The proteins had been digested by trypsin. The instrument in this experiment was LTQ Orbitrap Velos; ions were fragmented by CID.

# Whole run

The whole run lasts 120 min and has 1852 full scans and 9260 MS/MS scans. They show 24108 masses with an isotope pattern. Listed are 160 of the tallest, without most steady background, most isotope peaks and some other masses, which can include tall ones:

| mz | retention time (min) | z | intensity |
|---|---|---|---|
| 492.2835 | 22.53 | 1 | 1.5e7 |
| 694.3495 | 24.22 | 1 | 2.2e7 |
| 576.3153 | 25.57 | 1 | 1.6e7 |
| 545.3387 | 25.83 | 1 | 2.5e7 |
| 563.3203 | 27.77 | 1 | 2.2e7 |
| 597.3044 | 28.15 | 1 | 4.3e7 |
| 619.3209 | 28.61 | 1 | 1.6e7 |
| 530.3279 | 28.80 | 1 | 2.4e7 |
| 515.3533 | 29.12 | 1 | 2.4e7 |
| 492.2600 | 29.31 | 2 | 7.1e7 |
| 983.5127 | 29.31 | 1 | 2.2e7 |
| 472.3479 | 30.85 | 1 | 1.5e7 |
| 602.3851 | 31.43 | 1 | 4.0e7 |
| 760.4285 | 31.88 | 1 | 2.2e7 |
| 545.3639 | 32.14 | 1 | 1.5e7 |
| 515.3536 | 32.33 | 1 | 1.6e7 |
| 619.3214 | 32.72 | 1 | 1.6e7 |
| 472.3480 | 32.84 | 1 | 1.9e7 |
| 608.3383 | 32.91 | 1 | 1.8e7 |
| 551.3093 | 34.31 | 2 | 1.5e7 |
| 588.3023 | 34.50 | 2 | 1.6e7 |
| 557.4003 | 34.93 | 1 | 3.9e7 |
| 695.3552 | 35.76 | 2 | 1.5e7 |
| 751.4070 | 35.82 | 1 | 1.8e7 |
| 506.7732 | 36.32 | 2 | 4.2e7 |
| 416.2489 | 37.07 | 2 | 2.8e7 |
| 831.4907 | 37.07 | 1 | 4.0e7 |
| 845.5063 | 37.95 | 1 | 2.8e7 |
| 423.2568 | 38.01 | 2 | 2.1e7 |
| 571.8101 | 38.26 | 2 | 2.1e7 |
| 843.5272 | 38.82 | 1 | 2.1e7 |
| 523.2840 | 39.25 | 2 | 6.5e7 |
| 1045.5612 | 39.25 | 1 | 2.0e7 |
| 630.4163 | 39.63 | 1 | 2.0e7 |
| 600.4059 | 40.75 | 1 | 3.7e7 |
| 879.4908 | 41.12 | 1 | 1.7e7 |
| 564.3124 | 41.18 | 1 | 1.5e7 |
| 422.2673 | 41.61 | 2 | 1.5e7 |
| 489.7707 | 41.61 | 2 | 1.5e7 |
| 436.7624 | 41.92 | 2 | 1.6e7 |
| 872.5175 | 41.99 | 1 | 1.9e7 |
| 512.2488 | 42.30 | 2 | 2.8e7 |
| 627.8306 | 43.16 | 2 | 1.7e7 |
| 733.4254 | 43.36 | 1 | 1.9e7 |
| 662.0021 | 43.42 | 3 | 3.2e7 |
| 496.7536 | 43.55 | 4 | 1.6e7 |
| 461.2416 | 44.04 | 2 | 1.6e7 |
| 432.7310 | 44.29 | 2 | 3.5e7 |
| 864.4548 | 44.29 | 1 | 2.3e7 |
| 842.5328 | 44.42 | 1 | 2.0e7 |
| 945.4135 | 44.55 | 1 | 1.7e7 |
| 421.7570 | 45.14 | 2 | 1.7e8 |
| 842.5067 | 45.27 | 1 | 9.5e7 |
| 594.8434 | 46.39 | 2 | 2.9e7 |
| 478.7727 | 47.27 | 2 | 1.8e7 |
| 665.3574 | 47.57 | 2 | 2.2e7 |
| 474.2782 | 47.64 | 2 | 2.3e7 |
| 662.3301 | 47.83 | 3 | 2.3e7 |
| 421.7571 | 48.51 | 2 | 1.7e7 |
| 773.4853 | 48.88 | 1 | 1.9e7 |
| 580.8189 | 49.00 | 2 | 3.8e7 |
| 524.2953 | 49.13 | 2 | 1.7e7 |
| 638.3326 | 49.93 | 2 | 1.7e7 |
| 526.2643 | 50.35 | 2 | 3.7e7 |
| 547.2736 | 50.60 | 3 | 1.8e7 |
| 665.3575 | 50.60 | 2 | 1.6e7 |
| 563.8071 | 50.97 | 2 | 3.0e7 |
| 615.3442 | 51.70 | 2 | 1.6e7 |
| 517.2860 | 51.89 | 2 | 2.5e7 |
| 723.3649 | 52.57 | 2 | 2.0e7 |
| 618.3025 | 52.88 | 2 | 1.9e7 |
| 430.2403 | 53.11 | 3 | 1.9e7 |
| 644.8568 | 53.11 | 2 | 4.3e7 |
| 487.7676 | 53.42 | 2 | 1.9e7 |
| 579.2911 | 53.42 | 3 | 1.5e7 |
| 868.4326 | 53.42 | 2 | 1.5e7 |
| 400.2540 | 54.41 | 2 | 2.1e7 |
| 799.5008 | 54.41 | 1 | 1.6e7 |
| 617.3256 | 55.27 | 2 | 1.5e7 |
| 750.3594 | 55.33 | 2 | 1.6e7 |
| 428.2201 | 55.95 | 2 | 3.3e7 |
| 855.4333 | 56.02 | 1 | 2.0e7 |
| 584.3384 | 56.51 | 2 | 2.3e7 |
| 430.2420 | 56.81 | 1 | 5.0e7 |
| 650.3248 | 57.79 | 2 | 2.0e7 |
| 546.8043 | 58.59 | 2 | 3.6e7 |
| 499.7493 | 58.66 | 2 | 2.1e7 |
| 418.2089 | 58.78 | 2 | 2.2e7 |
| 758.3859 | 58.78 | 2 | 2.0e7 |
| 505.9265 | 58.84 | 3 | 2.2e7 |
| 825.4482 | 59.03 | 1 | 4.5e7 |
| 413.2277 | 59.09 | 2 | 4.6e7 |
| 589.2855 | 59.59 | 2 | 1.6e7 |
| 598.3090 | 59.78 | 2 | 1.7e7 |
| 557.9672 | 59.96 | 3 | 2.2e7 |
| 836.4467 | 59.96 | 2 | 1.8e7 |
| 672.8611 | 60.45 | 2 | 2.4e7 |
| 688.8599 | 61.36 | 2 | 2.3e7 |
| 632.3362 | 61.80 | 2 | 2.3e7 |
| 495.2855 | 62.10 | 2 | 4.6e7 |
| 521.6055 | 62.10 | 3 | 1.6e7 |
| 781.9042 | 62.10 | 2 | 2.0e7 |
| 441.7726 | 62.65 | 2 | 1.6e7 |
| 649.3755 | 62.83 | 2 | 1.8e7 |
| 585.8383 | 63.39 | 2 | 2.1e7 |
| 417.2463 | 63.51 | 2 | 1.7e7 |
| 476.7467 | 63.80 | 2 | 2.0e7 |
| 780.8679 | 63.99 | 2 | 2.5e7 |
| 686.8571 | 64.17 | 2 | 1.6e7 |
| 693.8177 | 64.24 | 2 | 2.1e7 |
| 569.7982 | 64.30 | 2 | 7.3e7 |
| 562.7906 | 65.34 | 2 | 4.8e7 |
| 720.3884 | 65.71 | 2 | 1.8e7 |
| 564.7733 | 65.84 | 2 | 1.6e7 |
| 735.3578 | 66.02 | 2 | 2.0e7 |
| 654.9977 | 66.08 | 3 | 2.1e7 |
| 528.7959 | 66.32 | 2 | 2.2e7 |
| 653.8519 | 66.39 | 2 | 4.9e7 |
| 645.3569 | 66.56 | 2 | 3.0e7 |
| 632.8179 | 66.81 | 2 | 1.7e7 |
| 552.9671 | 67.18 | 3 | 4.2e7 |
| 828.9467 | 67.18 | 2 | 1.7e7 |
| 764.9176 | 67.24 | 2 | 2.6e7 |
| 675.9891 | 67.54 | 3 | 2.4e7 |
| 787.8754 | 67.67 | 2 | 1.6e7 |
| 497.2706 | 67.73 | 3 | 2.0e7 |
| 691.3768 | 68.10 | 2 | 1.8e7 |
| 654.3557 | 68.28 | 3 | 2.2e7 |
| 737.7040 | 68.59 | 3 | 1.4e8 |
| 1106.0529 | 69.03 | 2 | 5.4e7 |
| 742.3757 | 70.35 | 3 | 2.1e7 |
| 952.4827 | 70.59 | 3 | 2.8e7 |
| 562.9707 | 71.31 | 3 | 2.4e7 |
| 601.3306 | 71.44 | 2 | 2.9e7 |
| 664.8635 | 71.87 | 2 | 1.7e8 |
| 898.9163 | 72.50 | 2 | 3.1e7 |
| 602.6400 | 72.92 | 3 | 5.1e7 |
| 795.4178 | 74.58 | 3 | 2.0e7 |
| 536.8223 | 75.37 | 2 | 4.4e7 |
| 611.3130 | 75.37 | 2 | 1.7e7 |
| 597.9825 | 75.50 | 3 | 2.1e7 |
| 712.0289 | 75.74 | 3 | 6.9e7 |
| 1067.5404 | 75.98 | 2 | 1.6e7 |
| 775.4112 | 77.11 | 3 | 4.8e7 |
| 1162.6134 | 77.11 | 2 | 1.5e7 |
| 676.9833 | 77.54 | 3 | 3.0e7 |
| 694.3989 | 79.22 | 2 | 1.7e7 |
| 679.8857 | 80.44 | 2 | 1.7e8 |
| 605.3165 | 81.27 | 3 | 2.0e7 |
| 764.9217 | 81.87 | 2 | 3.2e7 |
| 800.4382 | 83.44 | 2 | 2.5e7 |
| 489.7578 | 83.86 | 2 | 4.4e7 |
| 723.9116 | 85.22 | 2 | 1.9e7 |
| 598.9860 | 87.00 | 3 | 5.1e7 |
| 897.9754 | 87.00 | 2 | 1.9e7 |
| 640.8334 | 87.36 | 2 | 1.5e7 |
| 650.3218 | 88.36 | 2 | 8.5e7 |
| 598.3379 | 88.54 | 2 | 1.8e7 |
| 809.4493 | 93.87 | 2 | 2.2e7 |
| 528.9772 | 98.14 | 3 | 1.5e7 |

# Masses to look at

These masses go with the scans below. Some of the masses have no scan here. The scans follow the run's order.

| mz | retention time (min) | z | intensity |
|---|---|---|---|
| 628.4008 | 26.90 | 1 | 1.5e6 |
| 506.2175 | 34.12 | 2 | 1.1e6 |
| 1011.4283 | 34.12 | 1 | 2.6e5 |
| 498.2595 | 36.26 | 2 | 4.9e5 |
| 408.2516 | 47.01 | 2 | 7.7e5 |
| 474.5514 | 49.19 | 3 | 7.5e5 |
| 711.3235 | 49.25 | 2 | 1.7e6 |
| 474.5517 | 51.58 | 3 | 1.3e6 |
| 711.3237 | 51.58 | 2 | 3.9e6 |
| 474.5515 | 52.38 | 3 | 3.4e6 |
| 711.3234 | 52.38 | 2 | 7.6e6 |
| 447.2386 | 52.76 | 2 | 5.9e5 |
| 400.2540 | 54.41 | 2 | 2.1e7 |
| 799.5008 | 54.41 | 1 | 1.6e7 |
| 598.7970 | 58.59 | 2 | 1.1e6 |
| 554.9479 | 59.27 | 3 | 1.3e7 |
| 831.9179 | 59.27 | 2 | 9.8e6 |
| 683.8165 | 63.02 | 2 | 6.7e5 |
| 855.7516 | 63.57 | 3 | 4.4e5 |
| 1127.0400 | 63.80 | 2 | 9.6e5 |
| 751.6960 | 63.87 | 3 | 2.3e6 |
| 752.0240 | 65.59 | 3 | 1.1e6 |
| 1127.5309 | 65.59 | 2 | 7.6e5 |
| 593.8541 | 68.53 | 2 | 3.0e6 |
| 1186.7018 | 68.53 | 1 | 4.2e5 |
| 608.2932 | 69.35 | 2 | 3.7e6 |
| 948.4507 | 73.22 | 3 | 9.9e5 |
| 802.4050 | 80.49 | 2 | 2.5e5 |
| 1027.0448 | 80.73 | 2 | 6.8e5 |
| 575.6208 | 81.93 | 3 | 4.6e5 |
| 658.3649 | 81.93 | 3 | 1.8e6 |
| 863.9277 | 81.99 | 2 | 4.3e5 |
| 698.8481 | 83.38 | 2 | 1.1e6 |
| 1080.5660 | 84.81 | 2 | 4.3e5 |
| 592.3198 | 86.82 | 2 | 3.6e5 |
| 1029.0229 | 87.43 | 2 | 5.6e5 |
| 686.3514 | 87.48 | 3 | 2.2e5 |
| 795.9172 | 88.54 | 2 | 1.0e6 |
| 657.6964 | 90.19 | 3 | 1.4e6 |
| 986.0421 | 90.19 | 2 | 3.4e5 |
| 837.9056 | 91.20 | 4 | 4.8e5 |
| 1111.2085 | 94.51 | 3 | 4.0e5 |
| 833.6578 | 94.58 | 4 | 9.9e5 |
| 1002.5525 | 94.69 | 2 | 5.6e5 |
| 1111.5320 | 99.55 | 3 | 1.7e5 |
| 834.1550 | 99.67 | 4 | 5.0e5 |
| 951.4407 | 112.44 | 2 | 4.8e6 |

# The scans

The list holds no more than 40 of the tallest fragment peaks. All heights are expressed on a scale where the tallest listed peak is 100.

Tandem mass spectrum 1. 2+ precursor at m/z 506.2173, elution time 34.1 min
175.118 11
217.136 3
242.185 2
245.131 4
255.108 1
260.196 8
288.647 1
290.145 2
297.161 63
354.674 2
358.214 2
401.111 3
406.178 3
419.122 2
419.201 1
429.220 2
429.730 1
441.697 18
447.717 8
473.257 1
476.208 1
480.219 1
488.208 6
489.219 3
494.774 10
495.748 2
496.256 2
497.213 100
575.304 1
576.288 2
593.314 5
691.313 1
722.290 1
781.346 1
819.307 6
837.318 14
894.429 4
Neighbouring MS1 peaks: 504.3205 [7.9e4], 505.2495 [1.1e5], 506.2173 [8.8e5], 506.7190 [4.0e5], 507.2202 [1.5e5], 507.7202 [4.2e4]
Explained peaks:
497.213,precursor-H2O++
297.161,y4++
441.697,y7++
837.318,b7
175.118,y1
819.307,b7-H2O
593.314,y4
401.111,b4-H2O
406.178,y6++
419.122,b4
429.220,y3-NH3
290.145,y2
354.674,y5++
576.288,y4-NH3
575.304,y4-H2O
419.201,internal DFR
691.313,y5-NH3
288.647,y4-NH3++
722.290,b6
Best candidate: EACDFRDR, fairly high

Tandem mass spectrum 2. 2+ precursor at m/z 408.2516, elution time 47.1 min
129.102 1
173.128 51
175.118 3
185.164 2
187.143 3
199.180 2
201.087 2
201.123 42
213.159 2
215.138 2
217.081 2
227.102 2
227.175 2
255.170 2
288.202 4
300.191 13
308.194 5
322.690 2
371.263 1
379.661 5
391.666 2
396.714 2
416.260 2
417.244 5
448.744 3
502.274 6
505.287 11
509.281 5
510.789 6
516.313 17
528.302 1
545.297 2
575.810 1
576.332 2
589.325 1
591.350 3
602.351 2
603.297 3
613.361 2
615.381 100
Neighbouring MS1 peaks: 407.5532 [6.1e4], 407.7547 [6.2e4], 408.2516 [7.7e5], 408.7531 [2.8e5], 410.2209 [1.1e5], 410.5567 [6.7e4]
Explained peaks:
615.381,y5
173.128,a2
201.123,b2
516.313,y4
300.191,b3
417.244,y3
308.194,y5++
288.202,y2
175.118,y1
528.302,b5
Best candidate: TVVVEIR, medium

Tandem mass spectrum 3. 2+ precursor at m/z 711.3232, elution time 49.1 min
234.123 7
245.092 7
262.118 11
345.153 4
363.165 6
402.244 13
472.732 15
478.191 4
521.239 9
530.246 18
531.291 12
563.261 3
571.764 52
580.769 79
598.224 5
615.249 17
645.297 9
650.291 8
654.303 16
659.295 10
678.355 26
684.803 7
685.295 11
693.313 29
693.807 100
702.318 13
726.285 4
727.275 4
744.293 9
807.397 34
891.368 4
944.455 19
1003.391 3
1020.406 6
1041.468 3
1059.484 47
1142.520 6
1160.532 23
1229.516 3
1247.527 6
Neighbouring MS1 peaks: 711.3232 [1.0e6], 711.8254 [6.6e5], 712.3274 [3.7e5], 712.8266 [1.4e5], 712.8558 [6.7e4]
Explained peaks:
580.769,y9++
571.764,y9-H2O++
1059.484,y8
807.397,y6
678.355,y5
1160.532,y9
944.455,y7
530.246,y8++
615.249,b5
654.303,y10++
472.732,y7++
402.244,y3
702.318,precursor-H2O++
531.291,y4
262.118,b2
521.239,y8-H2O++
744.293,b6
645.297,y10-H2O++
234.123,a2
245.092,b2-NH3
1247.527,b10
363.165,b3
1142.520,y9-H2O
1020.406,b8
598.224,b5-NH3
478.191,b4
891.368,b7
726.285,b6-H2O
345.153,b3-H2O
1041.468,y8-H2O
1229.516,b10-H2O
Best candidate: NFTN[+0.9840]HQ[+0.9840]FEQVR, high

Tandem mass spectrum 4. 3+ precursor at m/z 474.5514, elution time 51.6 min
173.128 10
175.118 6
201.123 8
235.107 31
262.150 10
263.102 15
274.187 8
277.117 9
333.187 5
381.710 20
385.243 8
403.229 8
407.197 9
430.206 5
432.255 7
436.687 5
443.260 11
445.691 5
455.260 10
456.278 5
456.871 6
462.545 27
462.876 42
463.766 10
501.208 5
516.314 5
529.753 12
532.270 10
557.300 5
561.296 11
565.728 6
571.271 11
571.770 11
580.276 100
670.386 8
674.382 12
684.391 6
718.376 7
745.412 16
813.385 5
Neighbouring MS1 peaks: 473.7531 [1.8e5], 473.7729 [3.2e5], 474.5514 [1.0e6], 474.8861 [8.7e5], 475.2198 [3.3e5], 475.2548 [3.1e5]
Explained peaks:
580.276,y9++
235.107,a2
263.102,b2
529.753,y8++
571.770,y9-H2O++ M+1
571.271,y9-H2O++
532.270,y4
277.117,internal FE
274.187,y2
403.229,y3
565.728,b9-H2O++
175.118,y1
436.687,b7-H2O++
501.208,b8-H2O++
445.691,b7++
Best candidate: N[+0.9840]FTNHQFEQ[+0.9840]VR, high

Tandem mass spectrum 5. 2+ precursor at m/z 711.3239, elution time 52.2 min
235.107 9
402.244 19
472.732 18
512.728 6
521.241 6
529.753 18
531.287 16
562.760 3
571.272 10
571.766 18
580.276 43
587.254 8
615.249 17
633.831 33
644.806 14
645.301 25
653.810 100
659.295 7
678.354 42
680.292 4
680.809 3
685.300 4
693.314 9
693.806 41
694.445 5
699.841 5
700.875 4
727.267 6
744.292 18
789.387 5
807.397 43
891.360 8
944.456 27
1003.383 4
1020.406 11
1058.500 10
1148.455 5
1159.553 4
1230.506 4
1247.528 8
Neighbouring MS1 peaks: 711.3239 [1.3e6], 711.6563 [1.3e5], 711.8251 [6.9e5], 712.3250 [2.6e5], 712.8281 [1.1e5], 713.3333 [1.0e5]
The same precursor as scan 3, but 3 min later. A modification may sit on another residue here, which would move the fragments between the two sites. Recurring here: scan 3's b8, b10, y3, y4, y5, y6, y7 and y7++.
Explained peaks:
653.810,y10++
807.397,y6
580.276,y9++
678.354,y5
944.456,y7
645.301,y10-NH3++
402.244,y3
744.292,b6
571.766,y9-NH3++
472.732,y7++
529.753,y8++
615.249,b5
531.287,y4
644.806,y10-H2O++
1020.406,b8
1058.500,y8
571.272,y9-H2O++
235.107,a2
587.254,a5
1247.528,b10
891.360,b7
521.241,y8-NH3++
727.267,b6-NH3
789.387,y6-H2O
1148.455,b9
1159.553,y9
1003.383,b8-NH3
1230.506,b10-NH3
Best candidate: N[+0.9840]FTNHQ[+0.9840]FEQVR, high

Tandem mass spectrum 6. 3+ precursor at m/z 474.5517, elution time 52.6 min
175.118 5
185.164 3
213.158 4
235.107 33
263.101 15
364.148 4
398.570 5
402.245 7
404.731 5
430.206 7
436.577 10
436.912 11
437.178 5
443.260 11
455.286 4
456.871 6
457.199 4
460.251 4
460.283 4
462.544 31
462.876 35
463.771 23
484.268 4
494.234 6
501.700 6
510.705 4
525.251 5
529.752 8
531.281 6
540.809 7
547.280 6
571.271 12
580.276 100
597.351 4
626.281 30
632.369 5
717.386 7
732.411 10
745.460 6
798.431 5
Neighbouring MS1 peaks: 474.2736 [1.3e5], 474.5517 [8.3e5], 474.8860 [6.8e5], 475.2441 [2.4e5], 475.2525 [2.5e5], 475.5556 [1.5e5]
Same neutral mass as scan 5, in a different charge state and at about the same time. The peaks in common include scan 5's y3, y4, y8++ and y9++.
Explained peaks:
580.276,y9++
235.107,a2
263.101,b2
571.271,y9-H2O++
529.752,y8++
402.245,y3
501.700,b8-H2O++
531.281,y4
437.178,b7-H2O++
175.118,y1
510.705,b8++
364.148,b3
Best candidate: N[+0.9840]FTNHQ[+0.9840]FEQVR, low; else N[+0.9840]FTN[+0.9840]HQFEQVR, low

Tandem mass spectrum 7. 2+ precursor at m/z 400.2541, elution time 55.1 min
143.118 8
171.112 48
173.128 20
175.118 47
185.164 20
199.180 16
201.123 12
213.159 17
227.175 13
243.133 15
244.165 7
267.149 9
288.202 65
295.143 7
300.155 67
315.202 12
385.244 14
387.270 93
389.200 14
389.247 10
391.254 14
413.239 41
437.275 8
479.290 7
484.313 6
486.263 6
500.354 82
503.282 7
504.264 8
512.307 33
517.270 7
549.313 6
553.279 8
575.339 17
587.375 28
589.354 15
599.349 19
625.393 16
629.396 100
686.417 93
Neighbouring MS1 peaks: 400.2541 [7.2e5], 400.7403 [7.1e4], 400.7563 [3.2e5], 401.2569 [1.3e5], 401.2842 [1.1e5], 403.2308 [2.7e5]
Explained peaks:
629.396,y5
686.417,y6
387.270,y3
500.354,y4
300.155,b3
288.202,y2
171.112,b2
175.118,y1
413.239,b4
512.307,b5
185.164,internal LV-CO
213.159,internal LV
625.393,b6
243.133,internal EL
385.244,a4
315.202,y5++
143.118,a2
484.313,a5
Best candidate: IGELVIR, high

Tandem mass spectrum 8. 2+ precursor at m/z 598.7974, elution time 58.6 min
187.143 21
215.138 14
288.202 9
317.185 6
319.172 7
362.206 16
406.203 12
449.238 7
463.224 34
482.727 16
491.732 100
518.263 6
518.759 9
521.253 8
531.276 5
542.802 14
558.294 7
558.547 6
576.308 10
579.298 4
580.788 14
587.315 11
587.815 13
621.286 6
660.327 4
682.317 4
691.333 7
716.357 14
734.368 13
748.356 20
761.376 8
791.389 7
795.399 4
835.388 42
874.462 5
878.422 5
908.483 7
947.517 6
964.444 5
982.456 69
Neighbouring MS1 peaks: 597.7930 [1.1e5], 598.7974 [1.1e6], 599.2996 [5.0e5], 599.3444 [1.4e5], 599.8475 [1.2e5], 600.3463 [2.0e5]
Explained peaks:
491.732,y10++
982.456,y10
835.388,y9
463.224,y5
187.143,a2
748.356,y8
482.727,y10-H2O++
362.206,b3
215.138,b2
716.357,b7-H2O
734.368,b7
406.203,y4
576.308,y6
691.333,y7
319.172,y3
449.238,b4
791.389,b8
558.294,y6-H2O
621.286,b6
964.444,y10-H2O
878.422,b9
Best candidate: TLFSGDLGSSGR, high

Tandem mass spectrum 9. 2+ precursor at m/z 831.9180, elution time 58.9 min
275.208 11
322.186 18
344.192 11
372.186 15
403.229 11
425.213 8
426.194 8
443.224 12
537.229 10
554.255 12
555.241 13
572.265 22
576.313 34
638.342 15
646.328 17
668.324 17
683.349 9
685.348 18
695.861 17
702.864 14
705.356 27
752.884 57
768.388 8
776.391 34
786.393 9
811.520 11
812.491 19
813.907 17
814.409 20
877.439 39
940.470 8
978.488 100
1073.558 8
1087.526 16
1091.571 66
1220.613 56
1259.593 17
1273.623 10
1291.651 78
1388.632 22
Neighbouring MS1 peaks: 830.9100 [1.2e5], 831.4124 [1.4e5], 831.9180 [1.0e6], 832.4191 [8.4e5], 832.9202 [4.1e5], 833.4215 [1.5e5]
Explained peaks:
978.488,y8
1291.651,y11
1091.571,y9
752.884,y13++
1220.613,y10
877.439,y7
576.313,y4
776.391,y6
705.356,y5
572.265,b6
1388.632,b13
685.348,b7
695.861,y12++
646.328,y11++
668.324,b7-NH3
1087.526,b11
372.186,b4
555.241,b6-NH3
554.255,b6-H2O
443.224,b5
275.208,y2
344.192,a4
786.393,b8
426.194,b5-NH3
425.213,b5-H2O
1073.558,y9-H2O
940.470,b10-H2O
768.388,b8-H2O
Best candidate: SANVAEITTAEWDKK, high

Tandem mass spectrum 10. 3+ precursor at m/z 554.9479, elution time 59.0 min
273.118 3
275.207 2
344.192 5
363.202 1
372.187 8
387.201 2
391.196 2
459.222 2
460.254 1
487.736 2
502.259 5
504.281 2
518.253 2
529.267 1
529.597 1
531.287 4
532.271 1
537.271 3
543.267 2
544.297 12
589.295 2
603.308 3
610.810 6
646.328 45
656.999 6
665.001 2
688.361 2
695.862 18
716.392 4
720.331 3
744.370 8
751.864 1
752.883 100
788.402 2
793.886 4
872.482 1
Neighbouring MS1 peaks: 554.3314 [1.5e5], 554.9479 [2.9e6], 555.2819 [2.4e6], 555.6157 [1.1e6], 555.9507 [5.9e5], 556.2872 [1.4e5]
The same neutral mass as scan 9, in a different charge state and at about the same time. Shared peaks include scan 9's b4, y2, y11++, y12++ and y13++.
Explained peaks:
752.883,y13++
646.328,y11++
695.862,y12++
744.370,y13-NH3++
372.187,b4
610.810,y10++
344.192,a4
502.259,y13+++
273.118,b3
788.402,y14++
275.207,y2
Best candidate: SANVAEITTAEWDKK, fairly high

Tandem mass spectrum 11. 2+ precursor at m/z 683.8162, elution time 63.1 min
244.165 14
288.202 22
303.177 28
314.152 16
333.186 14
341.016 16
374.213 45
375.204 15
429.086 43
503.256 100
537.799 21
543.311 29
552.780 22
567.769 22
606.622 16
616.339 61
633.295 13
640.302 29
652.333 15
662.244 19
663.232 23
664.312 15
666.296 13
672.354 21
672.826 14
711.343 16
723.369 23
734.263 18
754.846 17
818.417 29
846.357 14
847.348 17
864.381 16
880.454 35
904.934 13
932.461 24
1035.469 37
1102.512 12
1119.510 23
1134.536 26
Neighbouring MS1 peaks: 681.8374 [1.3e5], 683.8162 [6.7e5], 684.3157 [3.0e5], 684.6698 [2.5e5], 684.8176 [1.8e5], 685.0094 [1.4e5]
Explained peaks:
503.256,y5
616.339,y6
374.213,y4
1035.469,y10
818.417,y8
303.177,y3
1134.536,y11
932.461,y9
663.232,b6-NH3
567.769,y11++
662.244,b6-H2O
734.263,b7-NH3
847.348,b8-NH3
864.381,b8
314.152,b3-H2O
Best candidate: MTVCNMAIEAGAR, high

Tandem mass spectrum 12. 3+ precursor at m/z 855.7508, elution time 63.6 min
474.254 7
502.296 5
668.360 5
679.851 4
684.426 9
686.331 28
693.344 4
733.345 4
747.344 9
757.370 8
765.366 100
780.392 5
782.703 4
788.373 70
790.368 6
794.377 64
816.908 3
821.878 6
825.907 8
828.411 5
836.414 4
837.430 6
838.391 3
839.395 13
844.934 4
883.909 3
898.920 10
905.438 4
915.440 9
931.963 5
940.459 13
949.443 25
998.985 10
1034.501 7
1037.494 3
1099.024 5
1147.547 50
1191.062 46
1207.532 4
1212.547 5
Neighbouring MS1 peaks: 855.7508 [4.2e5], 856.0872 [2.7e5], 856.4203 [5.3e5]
Explained peaks:
765.366,y21+++
794.377,y22+++
1147.547,y21++
1191.062,y22++
686.331,y6
949.443,y17++
940.459,b18++
998.985,y18++
898.920,y16++
915.440,y9
757.370,y7
825.907,b15++
474.254,y4
1034.501,y19++
668.360,b7
1099.024,y20++
828.411,y8
1207.532,y11
679.851,b13++
1037.494,b20-H2O++
816.908,b15-H2O++
Best candidate: ALSPEAVTAFNTRYESAAPDTPEK, high

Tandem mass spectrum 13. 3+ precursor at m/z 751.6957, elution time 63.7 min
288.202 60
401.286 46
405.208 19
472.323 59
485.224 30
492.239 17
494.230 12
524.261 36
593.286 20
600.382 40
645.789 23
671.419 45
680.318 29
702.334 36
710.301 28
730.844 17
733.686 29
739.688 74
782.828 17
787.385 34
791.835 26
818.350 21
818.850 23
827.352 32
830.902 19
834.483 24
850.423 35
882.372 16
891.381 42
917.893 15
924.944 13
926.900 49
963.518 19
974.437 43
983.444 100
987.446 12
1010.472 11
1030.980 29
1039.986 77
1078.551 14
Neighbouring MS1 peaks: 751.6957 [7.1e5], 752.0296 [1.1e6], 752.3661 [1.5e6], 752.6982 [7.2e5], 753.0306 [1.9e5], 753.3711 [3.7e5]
Explained peaks:
983.444,b19++
1039.986,b20++
288.202,y2
472.323,y4
926.900,b18++
401.286,y3
671.419,y6
974.437,b19-H2O++
891.381,b17++
600.382,y5
827.352,b16++
485.224,b10-H2O++
1030.980,b20-H2O++
710.301,b14++
791.835,b15++
834.483,y7
645.789,b13++
818.850,b16-H2O++ M+1
818.350,b16-H2O++
963.518,y8
782.828,b15-H2O++
882.372,b17-H2O++
917.893,b18-H2O++
1078.551,y9
494.230,b10++
987.446,b10
Best candidate: HLTYDAGGTASTDEYAQAIIR, high

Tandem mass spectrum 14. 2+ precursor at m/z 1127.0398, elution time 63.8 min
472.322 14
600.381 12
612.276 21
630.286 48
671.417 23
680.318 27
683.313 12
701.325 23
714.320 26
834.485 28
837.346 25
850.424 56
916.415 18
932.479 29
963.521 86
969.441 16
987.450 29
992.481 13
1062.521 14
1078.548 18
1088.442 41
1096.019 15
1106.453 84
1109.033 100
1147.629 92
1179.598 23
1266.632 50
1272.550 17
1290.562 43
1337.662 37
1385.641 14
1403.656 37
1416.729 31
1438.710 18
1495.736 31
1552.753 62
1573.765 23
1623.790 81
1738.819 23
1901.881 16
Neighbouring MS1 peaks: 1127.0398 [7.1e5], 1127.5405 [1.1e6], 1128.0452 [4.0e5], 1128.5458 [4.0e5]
The same neutral mass as scan 13, in a different charge state and at about the same time. The peaks in common include that scan's b10, y4, y5, y6, y7, y8 and y9.
Explained peaks:
963.521,y8
1623.790,y16
1552.753,y15
1266.632,y11
630.286,b5
1290.562,b13
1337.662,y12
1495.736,y14
987.450,b10
834.485,y7
671.417,y6
1179.598,y10
701.325,b6
1738.819,y17
612.276,b5-H2O
916.415,b9
1438.710,y13
1078.548,y9
1272.550,b13-H2O
969.441,b10-H2O
1901.881,y18
472.322,y4
600.381,y5
683.313,b6-H2O
Best candidate: HLTYDAGGTASTDEYAQAIIR, high

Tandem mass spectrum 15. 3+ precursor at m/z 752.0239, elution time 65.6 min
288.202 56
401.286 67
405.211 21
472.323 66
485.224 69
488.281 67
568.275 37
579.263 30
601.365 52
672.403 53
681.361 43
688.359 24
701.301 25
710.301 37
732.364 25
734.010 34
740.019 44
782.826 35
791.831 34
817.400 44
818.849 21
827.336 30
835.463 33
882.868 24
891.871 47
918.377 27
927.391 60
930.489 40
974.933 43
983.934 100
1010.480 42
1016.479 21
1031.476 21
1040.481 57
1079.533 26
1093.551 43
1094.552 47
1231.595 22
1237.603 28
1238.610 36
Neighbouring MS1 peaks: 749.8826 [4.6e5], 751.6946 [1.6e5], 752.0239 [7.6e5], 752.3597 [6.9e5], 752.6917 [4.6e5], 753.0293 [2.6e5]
Against scan 13, the neutral mass is about 0.98 Da heavier. The peaks in common include that scan's b14++, b15++, y2, y3 and y4. Shifted by that mass, divided by the ion's charge: scan 13's b17++ to 891.871, b18++ to 927.391, b19++ to 983.934, b20++ to 1040.481, y5 to 601.365.
Explained peaks:
983.934,b19++
485.224,b10-H2O++
401.286,y3
472.323,y4
927.391,b18++
1040.481,b20++
288.202,y2
672.403,y6
601.365,y5
891.871,b17++
974.933,b19-H2O++
710.301,b14++
782.826,b15-H2O++
791.831,b15++
835.463,y7
579.263,b12-H2O++
1079.533,y9
701.301,b14-H2O++
882.868,b17-H2O++
1031.476,b20-H2O++
Best candidate: HLTYDAGGTASTDEYAQ[+0.9840]AIIR, fairly high

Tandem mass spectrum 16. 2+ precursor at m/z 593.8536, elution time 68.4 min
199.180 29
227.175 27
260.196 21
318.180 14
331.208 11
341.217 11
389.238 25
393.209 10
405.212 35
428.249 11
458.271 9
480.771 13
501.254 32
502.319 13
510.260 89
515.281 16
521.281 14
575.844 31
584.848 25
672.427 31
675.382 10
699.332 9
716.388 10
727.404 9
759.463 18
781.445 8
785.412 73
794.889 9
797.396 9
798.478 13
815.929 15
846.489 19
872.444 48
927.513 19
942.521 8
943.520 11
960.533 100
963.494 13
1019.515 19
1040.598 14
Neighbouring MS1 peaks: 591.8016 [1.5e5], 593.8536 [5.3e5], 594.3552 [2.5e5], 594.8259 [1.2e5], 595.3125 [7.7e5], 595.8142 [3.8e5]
Explained peaks:
960.533,y9
672.427,y6
199.180,a2
227.175,b2
389.238,y3
584.848,precursor-H2O++
260.196,y2
927.513,b9
846.489,y8
759.463,y7
515.281,b5
1040.598,b10
502.319,y4
480.771,y9++
341.217,b3
428.249,b4
942.521,y9-H2O
781.445,b8-NH3
Best candidate: LLNSSGLLEIK, high

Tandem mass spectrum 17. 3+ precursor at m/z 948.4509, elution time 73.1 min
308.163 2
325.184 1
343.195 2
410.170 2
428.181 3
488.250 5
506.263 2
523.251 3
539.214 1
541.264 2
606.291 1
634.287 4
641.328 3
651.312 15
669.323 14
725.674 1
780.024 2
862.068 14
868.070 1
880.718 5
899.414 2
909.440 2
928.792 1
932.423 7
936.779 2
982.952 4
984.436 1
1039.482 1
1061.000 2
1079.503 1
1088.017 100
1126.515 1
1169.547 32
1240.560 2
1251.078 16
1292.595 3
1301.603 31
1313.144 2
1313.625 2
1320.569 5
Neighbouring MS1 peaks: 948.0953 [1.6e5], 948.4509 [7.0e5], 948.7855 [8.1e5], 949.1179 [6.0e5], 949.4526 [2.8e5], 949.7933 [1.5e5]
Explained peaks:
1088.017,y19++
1169.547,y20++
1301.603,y22++
1251.078,y21++
651.312,b5-H2O
669.323,b5
932.423,y16++
488.250,b4-H2O
982.952,y17++
641.328,a5
428.181,internal TYY
506.263,b4
410.170,internal TYY-H2O
343.195,b3
1039.482,y18++
325.184,b3-H2O
868.070,y22+++
1079.503,y19-NH3++
Best candidate: LQTYYPITPASDESTIMEEHNYIK, fairly high

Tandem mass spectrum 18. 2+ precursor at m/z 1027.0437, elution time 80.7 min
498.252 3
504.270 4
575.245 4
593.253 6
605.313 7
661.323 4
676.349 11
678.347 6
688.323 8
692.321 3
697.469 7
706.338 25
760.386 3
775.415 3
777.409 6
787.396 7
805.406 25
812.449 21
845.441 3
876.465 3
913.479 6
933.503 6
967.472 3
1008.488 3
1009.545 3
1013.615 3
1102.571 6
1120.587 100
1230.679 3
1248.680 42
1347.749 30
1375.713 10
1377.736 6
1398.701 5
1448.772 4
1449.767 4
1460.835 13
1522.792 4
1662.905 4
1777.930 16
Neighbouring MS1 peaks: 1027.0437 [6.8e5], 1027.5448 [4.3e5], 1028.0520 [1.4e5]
Explained peaks:
1120.587,y10
1248.680,y11
1347.749,y12
706.338,b7
805.406,b8
812.449,y14++
1777.930,b17
1460.835,y13
676.349,y6
688.323,b7-H2O
605.313,y5
787.396,b8-H2O
593.253,b6
1377.736,b13
933.503,b9
777.409,a8
678.347,a7
1102.571,y10-H2O
913.479,y16++
1449.767,b14 M+1
575.245,b6-H2O
1662.905,b16
1448.772,b14
876.465,y8
775.415,y7
1230.679,y11-H2O
Best candidate: AGVSN[+0.9840]YIVKPFTVATLDEK, high

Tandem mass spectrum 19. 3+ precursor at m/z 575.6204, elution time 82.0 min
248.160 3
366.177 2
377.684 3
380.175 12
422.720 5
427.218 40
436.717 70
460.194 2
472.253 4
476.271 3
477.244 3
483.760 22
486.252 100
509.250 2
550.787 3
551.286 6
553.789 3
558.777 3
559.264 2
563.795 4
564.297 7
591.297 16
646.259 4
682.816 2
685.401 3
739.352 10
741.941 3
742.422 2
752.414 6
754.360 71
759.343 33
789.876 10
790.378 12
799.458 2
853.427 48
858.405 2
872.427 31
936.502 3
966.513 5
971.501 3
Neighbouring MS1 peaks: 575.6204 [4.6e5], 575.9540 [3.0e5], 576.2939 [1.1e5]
Explained peaks:
486.252,b9++
754.360,y6
436.717,b8++
853.427,y7
427.218,y7++
759.343,b7
872.427,b8
483.760,y8++
591.297,y5
380.175,b7++
790.378,b14++ M+1
789.876,b14++
739.352,b13++
966.513,y8
646.259,b6
248.160,y2
971.501,b9
377.684,y6++
558.777,b10-H2O++
476.271,y4
477.244,b9-H2O++
559.264,b10-NH3++
682.816,b12++
460.194,b4
Best candidate: DRGMDALIVYDDLTK, high

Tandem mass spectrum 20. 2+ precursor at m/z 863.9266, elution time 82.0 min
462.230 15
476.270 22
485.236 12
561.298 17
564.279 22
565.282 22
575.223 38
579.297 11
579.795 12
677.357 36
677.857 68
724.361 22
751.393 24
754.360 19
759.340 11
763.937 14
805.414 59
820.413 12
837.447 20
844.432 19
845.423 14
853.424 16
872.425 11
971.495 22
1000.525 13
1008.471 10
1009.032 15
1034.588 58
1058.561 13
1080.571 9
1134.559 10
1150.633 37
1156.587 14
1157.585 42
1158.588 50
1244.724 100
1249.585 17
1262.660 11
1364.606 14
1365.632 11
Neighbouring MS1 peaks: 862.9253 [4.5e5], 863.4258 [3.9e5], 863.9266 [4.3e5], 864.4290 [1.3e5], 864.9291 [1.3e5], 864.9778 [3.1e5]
Explained peaks:
805.414,y14++
575.223,b5
1150.633,y10
971.495,b9
476.270,y4
754.360,y6
844.432,a8
1249.585,b11
853.424,y7
1364.606,b12
872.425,b8
759.340,b7
1134.559,b10
Best candidate: DRGMDALIVYDDLTK at M+2, high

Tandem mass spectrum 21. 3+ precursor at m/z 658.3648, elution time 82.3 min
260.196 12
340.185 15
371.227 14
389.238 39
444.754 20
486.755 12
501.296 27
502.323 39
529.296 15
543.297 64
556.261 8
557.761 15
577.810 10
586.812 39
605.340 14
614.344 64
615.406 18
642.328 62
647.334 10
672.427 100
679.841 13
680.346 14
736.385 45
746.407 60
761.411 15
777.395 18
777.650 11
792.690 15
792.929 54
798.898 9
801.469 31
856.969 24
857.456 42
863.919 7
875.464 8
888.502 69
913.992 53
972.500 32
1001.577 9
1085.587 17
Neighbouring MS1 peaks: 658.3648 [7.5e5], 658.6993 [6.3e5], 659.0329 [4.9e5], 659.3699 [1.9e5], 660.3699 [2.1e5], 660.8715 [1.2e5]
Explained peaks:
672.427,y6
888.502,y8
543.297,b9++
614.344,y11++
642.328,b11-H2O++
746.407,b6
792.929,b14++
913.992,b16++
736.385,b13++
857.456,b15++
389.238,y3
502.323,y4
586.812,b10++
972.500,b8
801.469,y7
501.296,y9++
856.969,y15++
444.754,y8++
615.406,y5
1085.587,b9
340.185,internal PEI
680.346,b12++ M+1
371.227,y3-H2O
605.340,y11-H2O++
679.841,b12++
260.196,y2
486.755,b8++
577.810,b10-H2O++
647.334,b5
1001.577,y9
556.261,internal PEISE
Best candidate: LFEKEVPEISEGLIEIK, high

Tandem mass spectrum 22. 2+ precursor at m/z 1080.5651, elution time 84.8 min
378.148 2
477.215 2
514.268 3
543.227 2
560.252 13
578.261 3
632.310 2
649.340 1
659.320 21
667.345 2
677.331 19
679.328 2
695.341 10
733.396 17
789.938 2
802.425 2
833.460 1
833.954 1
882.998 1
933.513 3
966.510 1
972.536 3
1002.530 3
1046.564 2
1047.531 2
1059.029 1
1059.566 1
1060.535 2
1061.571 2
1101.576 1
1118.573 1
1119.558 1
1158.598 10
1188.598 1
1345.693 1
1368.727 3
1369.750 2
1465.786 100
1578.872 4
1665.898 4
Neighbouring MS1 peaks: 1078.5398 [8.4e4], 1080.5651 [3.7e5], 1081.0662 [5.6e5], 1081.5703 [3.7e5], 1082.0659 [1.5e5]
Explained peaks:
1465.786,y14
677.331,b6-H2O
733.396,y14++
1158.598,y11
695.341,b6
1665.898,y16
1578.872,y15
972.536,y9
1002.530,b9
1368.727,y13
933.513,y18++
477.215,b4-H2O
378.148,b3-H2O
667.345,a6
802.425,y7
789.938,y15++
1101.576,y10
833.954,y16++ M+1
833.460,y16++
1188.598,b11
882.998,y17++
Best candidate: MYTVSLPPIGEGIQEGEIVK, high

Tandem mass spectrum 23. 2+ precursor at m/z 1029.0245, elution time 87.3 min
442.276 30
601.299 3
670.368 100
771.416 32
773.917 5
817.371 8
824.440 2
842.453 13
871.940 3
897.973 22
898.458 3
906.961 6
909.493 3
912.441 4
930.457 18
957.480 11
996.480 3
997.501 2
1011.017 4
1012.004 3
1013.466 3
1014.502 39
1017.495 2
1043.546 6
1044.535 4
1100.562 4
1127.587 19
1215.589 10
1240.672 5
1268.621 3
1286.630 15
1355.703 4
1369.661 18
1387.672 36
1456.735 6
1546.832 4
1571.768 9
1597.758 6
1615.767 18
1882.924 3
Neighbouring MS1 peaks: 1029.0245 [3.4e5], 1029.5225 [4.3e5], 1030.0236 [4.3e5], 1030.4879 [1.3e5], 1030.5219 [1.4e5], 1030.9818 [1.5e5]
Explained peaks:
670.368,y6
1014.502,y10
1387.672,b14
771.416,y7
442.276,y4
1127.587,y11
1615.767,b16
1369.661,b14-H2O
930.457,b9
1286.630,b13
842.453,y8
957.480,y9
1215.589,b12
1571.768,y15
817.371,b8
1043.546,b10
906.961,y18++
1597.758,b16-H2O
1456.735,y14
1240.672,y12
1100.562,b11
1355.703,y13
912.441,b9-H2O
1268.621,b13-H2O
1882.924,b19
601.299,b6
824.440,y8-H2O
Best candidate: IMAGIDTDILGDATPMPGIR, high

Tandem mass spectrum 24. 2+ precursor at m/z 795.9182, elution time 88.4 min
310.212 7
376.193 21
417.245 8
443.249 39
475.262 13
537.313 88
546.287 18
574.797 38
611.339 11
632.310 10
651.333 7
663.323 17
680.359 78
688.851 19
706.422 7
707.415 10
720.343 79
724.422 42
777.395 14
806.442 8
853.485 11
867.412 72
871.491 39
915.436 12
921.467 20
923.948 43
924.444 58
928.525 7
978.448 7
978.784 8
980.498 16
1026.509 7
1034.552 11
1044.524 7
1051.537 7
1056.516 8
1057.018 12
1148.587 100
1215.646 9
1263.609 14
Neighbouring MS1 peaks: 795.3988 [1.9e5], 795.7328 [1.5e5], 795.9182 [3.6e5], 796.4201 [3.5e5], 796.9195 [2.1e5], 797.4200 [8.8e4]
Explained peaks:
1148.587,y12
720.343,y8
867.412,y9
724.422,b7
871.491,b8
443.249,b4
574.797,y12++
376.193,y4
688.851,y14++
663.323,y7
980.498,y10
1263.609,y13
475.262,y5
853.485,b8-H2O
611.339,b6
632.310,y13++
1215.646,b12
310.212,b3-H2O
1051.537,y11
Best candidate: LTLDPALFGGMVGGSR, high

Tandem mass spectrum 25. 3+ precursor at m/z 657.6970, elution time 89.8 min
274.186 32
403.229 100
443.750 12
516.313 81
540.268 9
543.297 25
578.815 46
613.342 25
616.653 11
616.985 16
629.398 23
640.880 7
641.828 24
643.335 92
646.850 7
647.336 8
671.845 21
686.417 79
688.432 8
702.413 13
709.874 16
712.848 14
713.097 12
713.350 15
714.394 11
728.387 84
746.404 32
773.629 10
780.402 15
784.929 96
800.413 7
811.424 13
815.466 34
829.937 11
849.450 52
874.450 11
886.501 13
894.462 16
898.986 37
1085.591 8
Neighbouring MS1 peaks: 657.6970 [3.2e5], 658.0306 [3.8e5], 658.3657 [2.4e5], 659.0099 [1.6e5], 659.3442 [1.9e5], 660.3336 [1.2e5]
Explained peaks:
403.229,y3
784.929,b14++
643.335,b11++
728.387,b13++
516.313,y4
686.417,y6
849.450,b15++
578.815,b10++
898.986,b16++
815.466,y7
746.404,b6
274.186,y2
613.342,y11++
543.297,b9++
629.398,y5
671.845,b12++
886.501,y8
443.750,y8++
540.268,internal PEIAE
1085.591,b9
647.336,b5
Best candidate: LFEKEVPEIAEGILEVR, high

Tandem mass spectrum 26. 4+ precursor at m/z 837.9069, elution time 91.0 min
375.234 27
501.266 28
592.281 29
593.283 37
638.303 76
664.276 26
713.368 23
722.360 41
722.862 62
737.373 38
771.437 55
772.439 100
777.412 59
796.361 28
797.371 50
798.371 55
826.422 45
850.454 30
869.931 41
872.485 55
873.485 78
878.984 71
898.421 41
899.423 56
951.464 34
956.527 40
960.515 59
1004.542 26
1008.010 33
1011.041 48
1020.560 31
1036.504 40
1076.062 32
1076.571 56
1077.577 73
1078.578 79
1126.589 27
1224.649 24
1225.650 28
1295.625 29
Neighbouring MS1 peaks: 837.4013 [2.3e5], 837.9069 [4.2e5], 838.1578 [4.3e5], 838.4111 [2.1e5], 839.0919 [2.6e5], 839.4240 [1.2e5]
Explained peaks:
878.984,y16++
960.515,y17++
1011.041,y18++
375.234,y3
664.276,b13++
Best candidate: SEKGSM[+15.9949]GFDAATETYVDMIQAGIIDPTKVTR at M+1, low

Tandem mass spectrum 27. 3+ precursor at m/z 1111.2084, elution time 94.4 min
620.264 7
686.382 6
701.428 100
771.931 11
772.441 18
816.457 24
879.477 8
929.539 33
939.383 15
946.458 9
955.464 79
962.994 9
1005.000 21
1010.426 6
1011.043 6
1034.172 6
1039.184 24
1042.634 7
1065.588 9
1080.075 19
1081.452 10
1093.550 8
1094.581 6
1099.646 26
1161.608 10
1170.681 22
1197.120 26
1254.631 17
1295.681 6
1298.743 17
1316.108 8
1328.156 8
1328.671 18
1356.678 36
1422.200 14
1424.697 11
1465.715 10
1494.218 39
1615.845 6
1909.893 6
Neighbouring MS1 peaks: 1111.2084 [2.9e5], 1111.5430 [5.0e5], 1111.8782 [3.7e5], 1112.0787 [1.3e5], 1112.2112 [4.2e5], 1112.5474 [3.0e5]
Explained peaks:
701.428,y6
1494.218,y28++
1356.678,y25++
929.539,y8
1197.120,y22++
1099.646,y10
1039.184,y29+++
816.457,y7
1170.681,y11
1254.631,y23++
1298.743,y12
939.383,b9
1422.200,y26++
771.931,y14++
1465.715,y27++
1161.608,y21++
1081.452,b11
1316.108,b25++
1328.156,y24++
620.264,b6
1042.634,y9
1011.043,y18++
1010.426,b10
Best candidate: SEKGSMGFDAATETYVDMIQAGIIDPTKVTR, high

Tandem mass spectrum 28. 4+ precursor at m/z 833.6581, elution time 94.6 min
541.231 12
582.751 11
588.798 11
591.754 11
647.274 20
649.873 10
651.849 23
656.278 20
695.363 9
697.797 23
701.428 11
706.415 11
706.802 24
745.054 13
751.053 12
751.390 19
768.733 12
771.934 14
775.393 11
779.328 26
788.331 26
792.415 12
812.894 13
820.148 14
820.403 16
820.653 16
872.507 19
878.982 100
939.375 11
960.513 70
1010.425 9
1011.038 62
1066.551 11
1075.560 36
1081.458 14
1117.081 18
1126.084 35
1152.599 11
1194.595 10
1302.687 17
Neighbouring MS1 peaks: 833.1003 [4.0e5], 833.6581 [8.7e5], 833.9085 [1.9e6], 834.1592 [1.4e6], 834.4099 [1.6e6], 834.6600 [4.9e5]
The same neutral mass as scan 27, at another charge and at about the same time. Shared peaks include scan 27's b10, b11, y6, y14++ and y18++.
Explained peaks:
878.982,y16++
960.513,y17++
1011.038,y18++
1075.560,y19++
1126.084,y20++
788.331,b15++
779.328,b15-H2O++
706.802,b14++
697.797,b14-H2O++
656.278,b13++
647.274,b13-H2O++
751.390,y20+++ M+1
1117.081,y20-H2O++
771.934,y14++
1081.458,b11
541.231,b11++
751.053,y20+++
701.428,y6
591.754,b12++
706.415,y13++
1066.551,y19-H2O++
582.751,b12-H2O++
1152.599,y21-H2O++
649.873,y12++
1010.425,b10
Best candidate: SEKGSMGFDAATETYVDMIQAGIIDPTKVTR, fairly high

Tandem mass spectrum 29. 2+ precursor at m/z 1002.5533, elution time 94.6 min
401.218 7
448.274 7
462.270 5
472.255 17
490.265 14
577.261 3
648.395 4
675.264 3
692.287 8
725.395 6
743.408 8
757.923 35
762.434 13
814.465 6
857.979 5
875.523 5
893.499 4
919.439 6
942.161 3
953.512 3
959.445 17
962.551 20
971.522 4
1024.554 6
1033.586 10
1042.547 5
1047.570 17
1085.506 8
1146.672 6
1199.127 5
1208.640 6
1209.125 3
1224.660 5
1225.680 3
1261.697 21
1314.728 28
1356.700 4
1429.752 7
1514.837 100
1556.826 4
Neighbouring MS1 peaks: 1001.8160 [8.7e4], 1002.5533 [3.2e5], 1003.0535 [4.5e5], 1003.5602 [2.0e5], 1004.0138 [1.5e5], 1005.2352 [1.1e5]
Explained peaks:
1514.837,y15
757.923,y15++
1261.697,y12
962.551,y9
472.255,b5-H2O
490.265,b5
762.434,y7
1033.586,y10
743.408,b8
448.274,y4
1146.672,y11
1024.554,b11-H2O
725.395,b8-H2O
814.465,y16++
1042.547,b11
462.270,a5
857.979,y17++
875.523,y8
1224.660,b13-H2O
1556.826,b16
1356.700,b14
971.522,b10
893.499,y18++
648.395,y6
953.512,b10-H2O
Best candidate: AFASLPGVDLASLNSLSITK, high

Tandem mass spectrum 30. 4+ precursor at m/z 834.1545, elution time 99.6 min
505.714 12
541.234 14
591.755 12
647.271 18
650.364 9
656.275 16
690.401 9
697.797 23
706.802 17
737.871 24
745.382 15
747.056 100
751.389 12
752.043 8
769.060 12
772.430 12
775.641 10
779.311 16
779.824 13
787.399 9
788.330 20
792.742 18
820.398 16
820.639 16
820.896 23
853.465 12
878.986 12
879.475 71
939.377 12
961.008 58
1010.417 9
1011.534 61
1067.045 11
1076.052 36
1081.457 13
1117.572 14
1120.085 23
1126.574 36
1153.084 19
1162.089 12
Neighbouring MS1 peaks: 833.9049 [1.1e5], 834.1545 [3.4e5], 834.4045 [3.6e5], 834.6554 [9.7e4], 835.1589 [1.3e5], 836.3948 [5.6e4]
Explained peaks:
879.475,y16++
1011.534,y18++
961.008,y17++
1126.574,y20++
1076.052,y19++
697.797,b14-H2O++
788.330,b15++
1153.084,y21-H2O++
647.271,b13-H2O++
706.802,b14++
656.275,b13++
541.234,b11++
1117.572,y20-H2O++
779.824,b15-NH3++
1081.457,b11
1162.089,y21++
591.755,b12++
751.389,y20+++
772.430,y14++
505.714,b10++
939.377,b9
1067.045,y19-H2O++
1010.417,b10
650.364,y12++
Best candidate: SEKGSMGFDAATETYVDMIQ[+0.9840]AGIIDPTKVTR at M+1, medium

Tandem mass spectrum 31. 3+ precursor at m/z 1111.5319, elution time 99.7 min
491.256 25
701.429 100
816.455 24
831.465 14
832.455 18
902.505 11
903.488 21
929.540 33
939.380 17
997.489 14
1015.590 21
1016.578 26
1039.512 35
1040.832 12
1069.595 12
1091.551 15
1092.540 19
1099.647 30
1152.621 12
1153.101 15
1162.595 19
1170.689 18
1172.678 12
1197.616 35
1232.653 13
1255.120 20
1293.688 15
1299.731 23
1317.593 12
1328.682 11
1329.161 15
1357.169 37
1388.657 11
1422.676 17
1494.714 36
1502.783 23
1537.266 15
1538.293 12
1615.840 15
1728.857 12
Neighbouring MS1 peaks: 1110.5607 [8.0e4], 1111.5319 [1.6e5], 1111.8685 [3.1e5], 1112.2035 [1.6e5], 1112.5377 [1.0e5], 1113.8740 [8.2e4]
Compared with scan 27, the neutral mass is about 0.97 Da heavier. Recurring here: that scan's b9, y6, y7, y8, y10 and y11. Moved by the same mass, divided by the ion's charge: scan 27's y12 to 1299.731, y22++ to 1197.616, y23++ to 1255.120, y25++ to 1357.169, y26++ to 1422.676.
Explained peaks:
701.429,y6
1357.169,y25++
1494.714,y28++
1197.616,y22++
1039.512,y29+++
929.540,y8
1099.647,y10
816.455,y7
1299.731,y12
1255.120,y23++
1170.689,y11
939.380,b9
1422.676,y26++
1153.101,y21-H2O++
1328.682,y24++
Best candidate: SEKGSMGFDAATETYVDMIQ[+0.9840]AGIIDPTKVTR, fairly high

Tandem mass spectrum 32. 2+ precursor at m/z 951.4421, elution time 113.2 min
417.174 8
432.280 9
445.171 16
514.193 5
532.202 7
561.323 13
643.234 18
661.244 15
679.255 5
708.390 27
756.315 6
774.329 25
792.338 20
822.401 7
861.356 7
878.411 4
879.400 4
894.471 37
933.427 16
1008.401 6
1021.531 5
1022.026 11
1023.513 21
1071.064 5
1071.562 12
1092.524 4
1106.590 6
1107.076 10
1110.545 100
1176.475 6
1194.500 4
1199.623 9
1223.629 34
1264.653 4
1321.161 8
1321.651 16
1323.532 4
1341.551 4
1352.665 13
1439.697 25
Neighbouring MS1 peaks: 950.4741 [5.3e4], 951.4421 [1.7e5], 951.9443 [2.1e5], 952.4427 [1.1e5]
Explained peaks:
1110.545,y9
894.471,y7
1223.629,y10
708.390,y6
1439.697,y12
774.329,b7-H2O
1023.513,y8
792.338,b7
445.171,b4-H2O
661.244,b6-H2O
1352.665,y11
561.323,y5
432.280,y4
822.401,y14++
532.202,b5-H2O
861.356,b8-H2O
1176.475,b10-H2O
679.255,b6
1092.524,y9-H2O
1341.551,b11
1194.500,b10
878.411,y15-NH3++
Best candidate: EEGFSEISEWFETLAK, high

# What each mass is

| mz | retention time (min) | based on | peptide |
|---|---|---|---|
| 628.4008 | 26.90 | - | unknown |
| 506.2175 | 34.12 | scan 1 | EACDFRDR |
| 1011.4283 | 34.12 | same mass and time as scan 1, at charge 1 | EACDFRDR |
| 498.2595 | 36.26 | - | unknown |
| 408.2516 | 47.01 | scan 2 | TVVVEIR (uncertain) |
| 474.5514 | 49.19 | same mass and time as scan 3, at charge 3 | NFTN[+0.9840]HQ[+0.9840]FEQVR |
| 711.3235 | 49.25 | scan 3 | NFTN[+0.9840]HQ[+0.9840]FEQVR |
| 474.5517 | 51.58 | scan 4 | N[+0.9840]FTNHQFEQ[+0.9840]VR |
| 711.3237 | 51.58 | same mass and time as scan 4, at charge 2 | N[+0.9840]FTNHQFEQ[+0.9840]VR |
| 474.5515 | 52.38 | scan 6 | N[+0.9840]FTNHQ[+0.9840]FEQVR (site uncertain) |
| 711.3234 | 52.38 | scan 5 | N[+0.9840]FTNHQ[+0.9840]FEQVR |
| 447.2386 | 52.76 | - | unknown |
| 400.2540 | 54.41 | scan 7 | IGELVIR |
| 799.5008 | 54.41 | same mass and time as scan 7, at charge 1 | IGELVIR |
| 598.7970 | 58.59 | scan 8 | TLFSGDLGSSGR |
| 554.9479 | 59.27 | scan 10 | SANVAEITTAEWDKK |
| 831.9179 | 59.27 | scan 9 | SANVAEITTAEWDKK |
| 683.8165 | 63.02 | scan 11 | MTVCNMAIEAGAR |
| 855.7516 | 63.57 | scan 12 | ALSPEAVTAFNTRYESAAPDTPEK |
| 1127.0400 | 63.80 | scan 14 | HLTYDAGGTASTDEYAQAIIR |
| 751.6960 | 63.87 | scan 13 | HLTYDAGGTASTDEYAQAIIR |
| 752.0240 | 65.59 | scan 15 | HLTYDAGGTASTDEYAQ[+0.9840]AIIR |
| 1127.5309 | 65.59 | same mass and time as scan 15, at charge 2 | HLTYDAGGTASTDEYAQ[+0.9840]AIIR |
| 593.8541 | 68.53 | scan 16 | LLNSSGLLEIK |
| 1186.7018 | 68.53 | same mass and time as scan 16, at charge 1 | LLNSSGLLEIK |
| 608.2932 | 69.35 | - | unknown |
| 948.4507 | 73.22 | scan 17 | LQTYYPITPASDESTIMEEHNYIK |
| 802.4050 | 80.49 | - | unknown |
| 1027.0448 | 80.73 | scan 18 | AGVSN[+0.9840]YIVKPFTVATLDEK |
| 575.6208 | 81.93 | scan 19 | DRGMDALIVYDDLTK |
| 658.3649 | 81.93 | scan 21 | LFEKEVPEISEGLIEIK |
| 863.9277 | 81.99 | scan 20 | DRGMDALIVYDDLTK at M+2 |
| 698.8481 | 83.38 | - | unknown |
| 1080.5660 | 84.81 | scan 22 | MYTVSLPPIGEGIQEGEIVK |
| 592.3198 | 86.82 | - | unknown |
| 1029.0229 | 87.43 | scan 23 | IMAGIDTDILGDATPMPGIR |
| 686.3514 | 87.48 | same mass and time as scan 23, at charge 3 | IMAGIDTDILGDATPMPGIR |
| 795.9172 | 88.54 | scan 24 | LTLDPALFGGMVGGSR |
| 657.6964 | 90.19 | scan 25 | LFEKEVPEIAEGILEVR |
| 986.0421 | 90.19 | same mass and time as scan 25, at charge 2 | LFEKEVPEIAEGILEVR |
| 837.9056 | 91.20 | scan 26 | SEKGSM[+15.9949]GFDAATETYVDMIQAGIIDPTKVTR at M+1 (uncertain) |
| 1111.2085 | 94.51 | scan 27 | SEKGSMGFDAATETYVDMIQAGIIDPTKVTR |
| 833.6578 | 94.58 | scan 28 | SEKGSMGFDAATETYVDMIQAGIIDPTKVTR |
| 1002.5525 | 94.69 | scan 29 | AFASLPGVDLASLNSLSITK |
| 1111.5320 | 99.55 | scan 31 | SEKGSMGFDAATETYVDMIQ[+0.9840]AGIIDPTKVTR |
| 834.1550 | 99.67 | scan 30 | SEKGSMGFDAATETYVDMIQ[+0.9840]AGIIDPTKVTR at M+1 (uncertain) |
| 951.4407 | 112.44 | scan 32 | EEGFSEISEWFETLAK |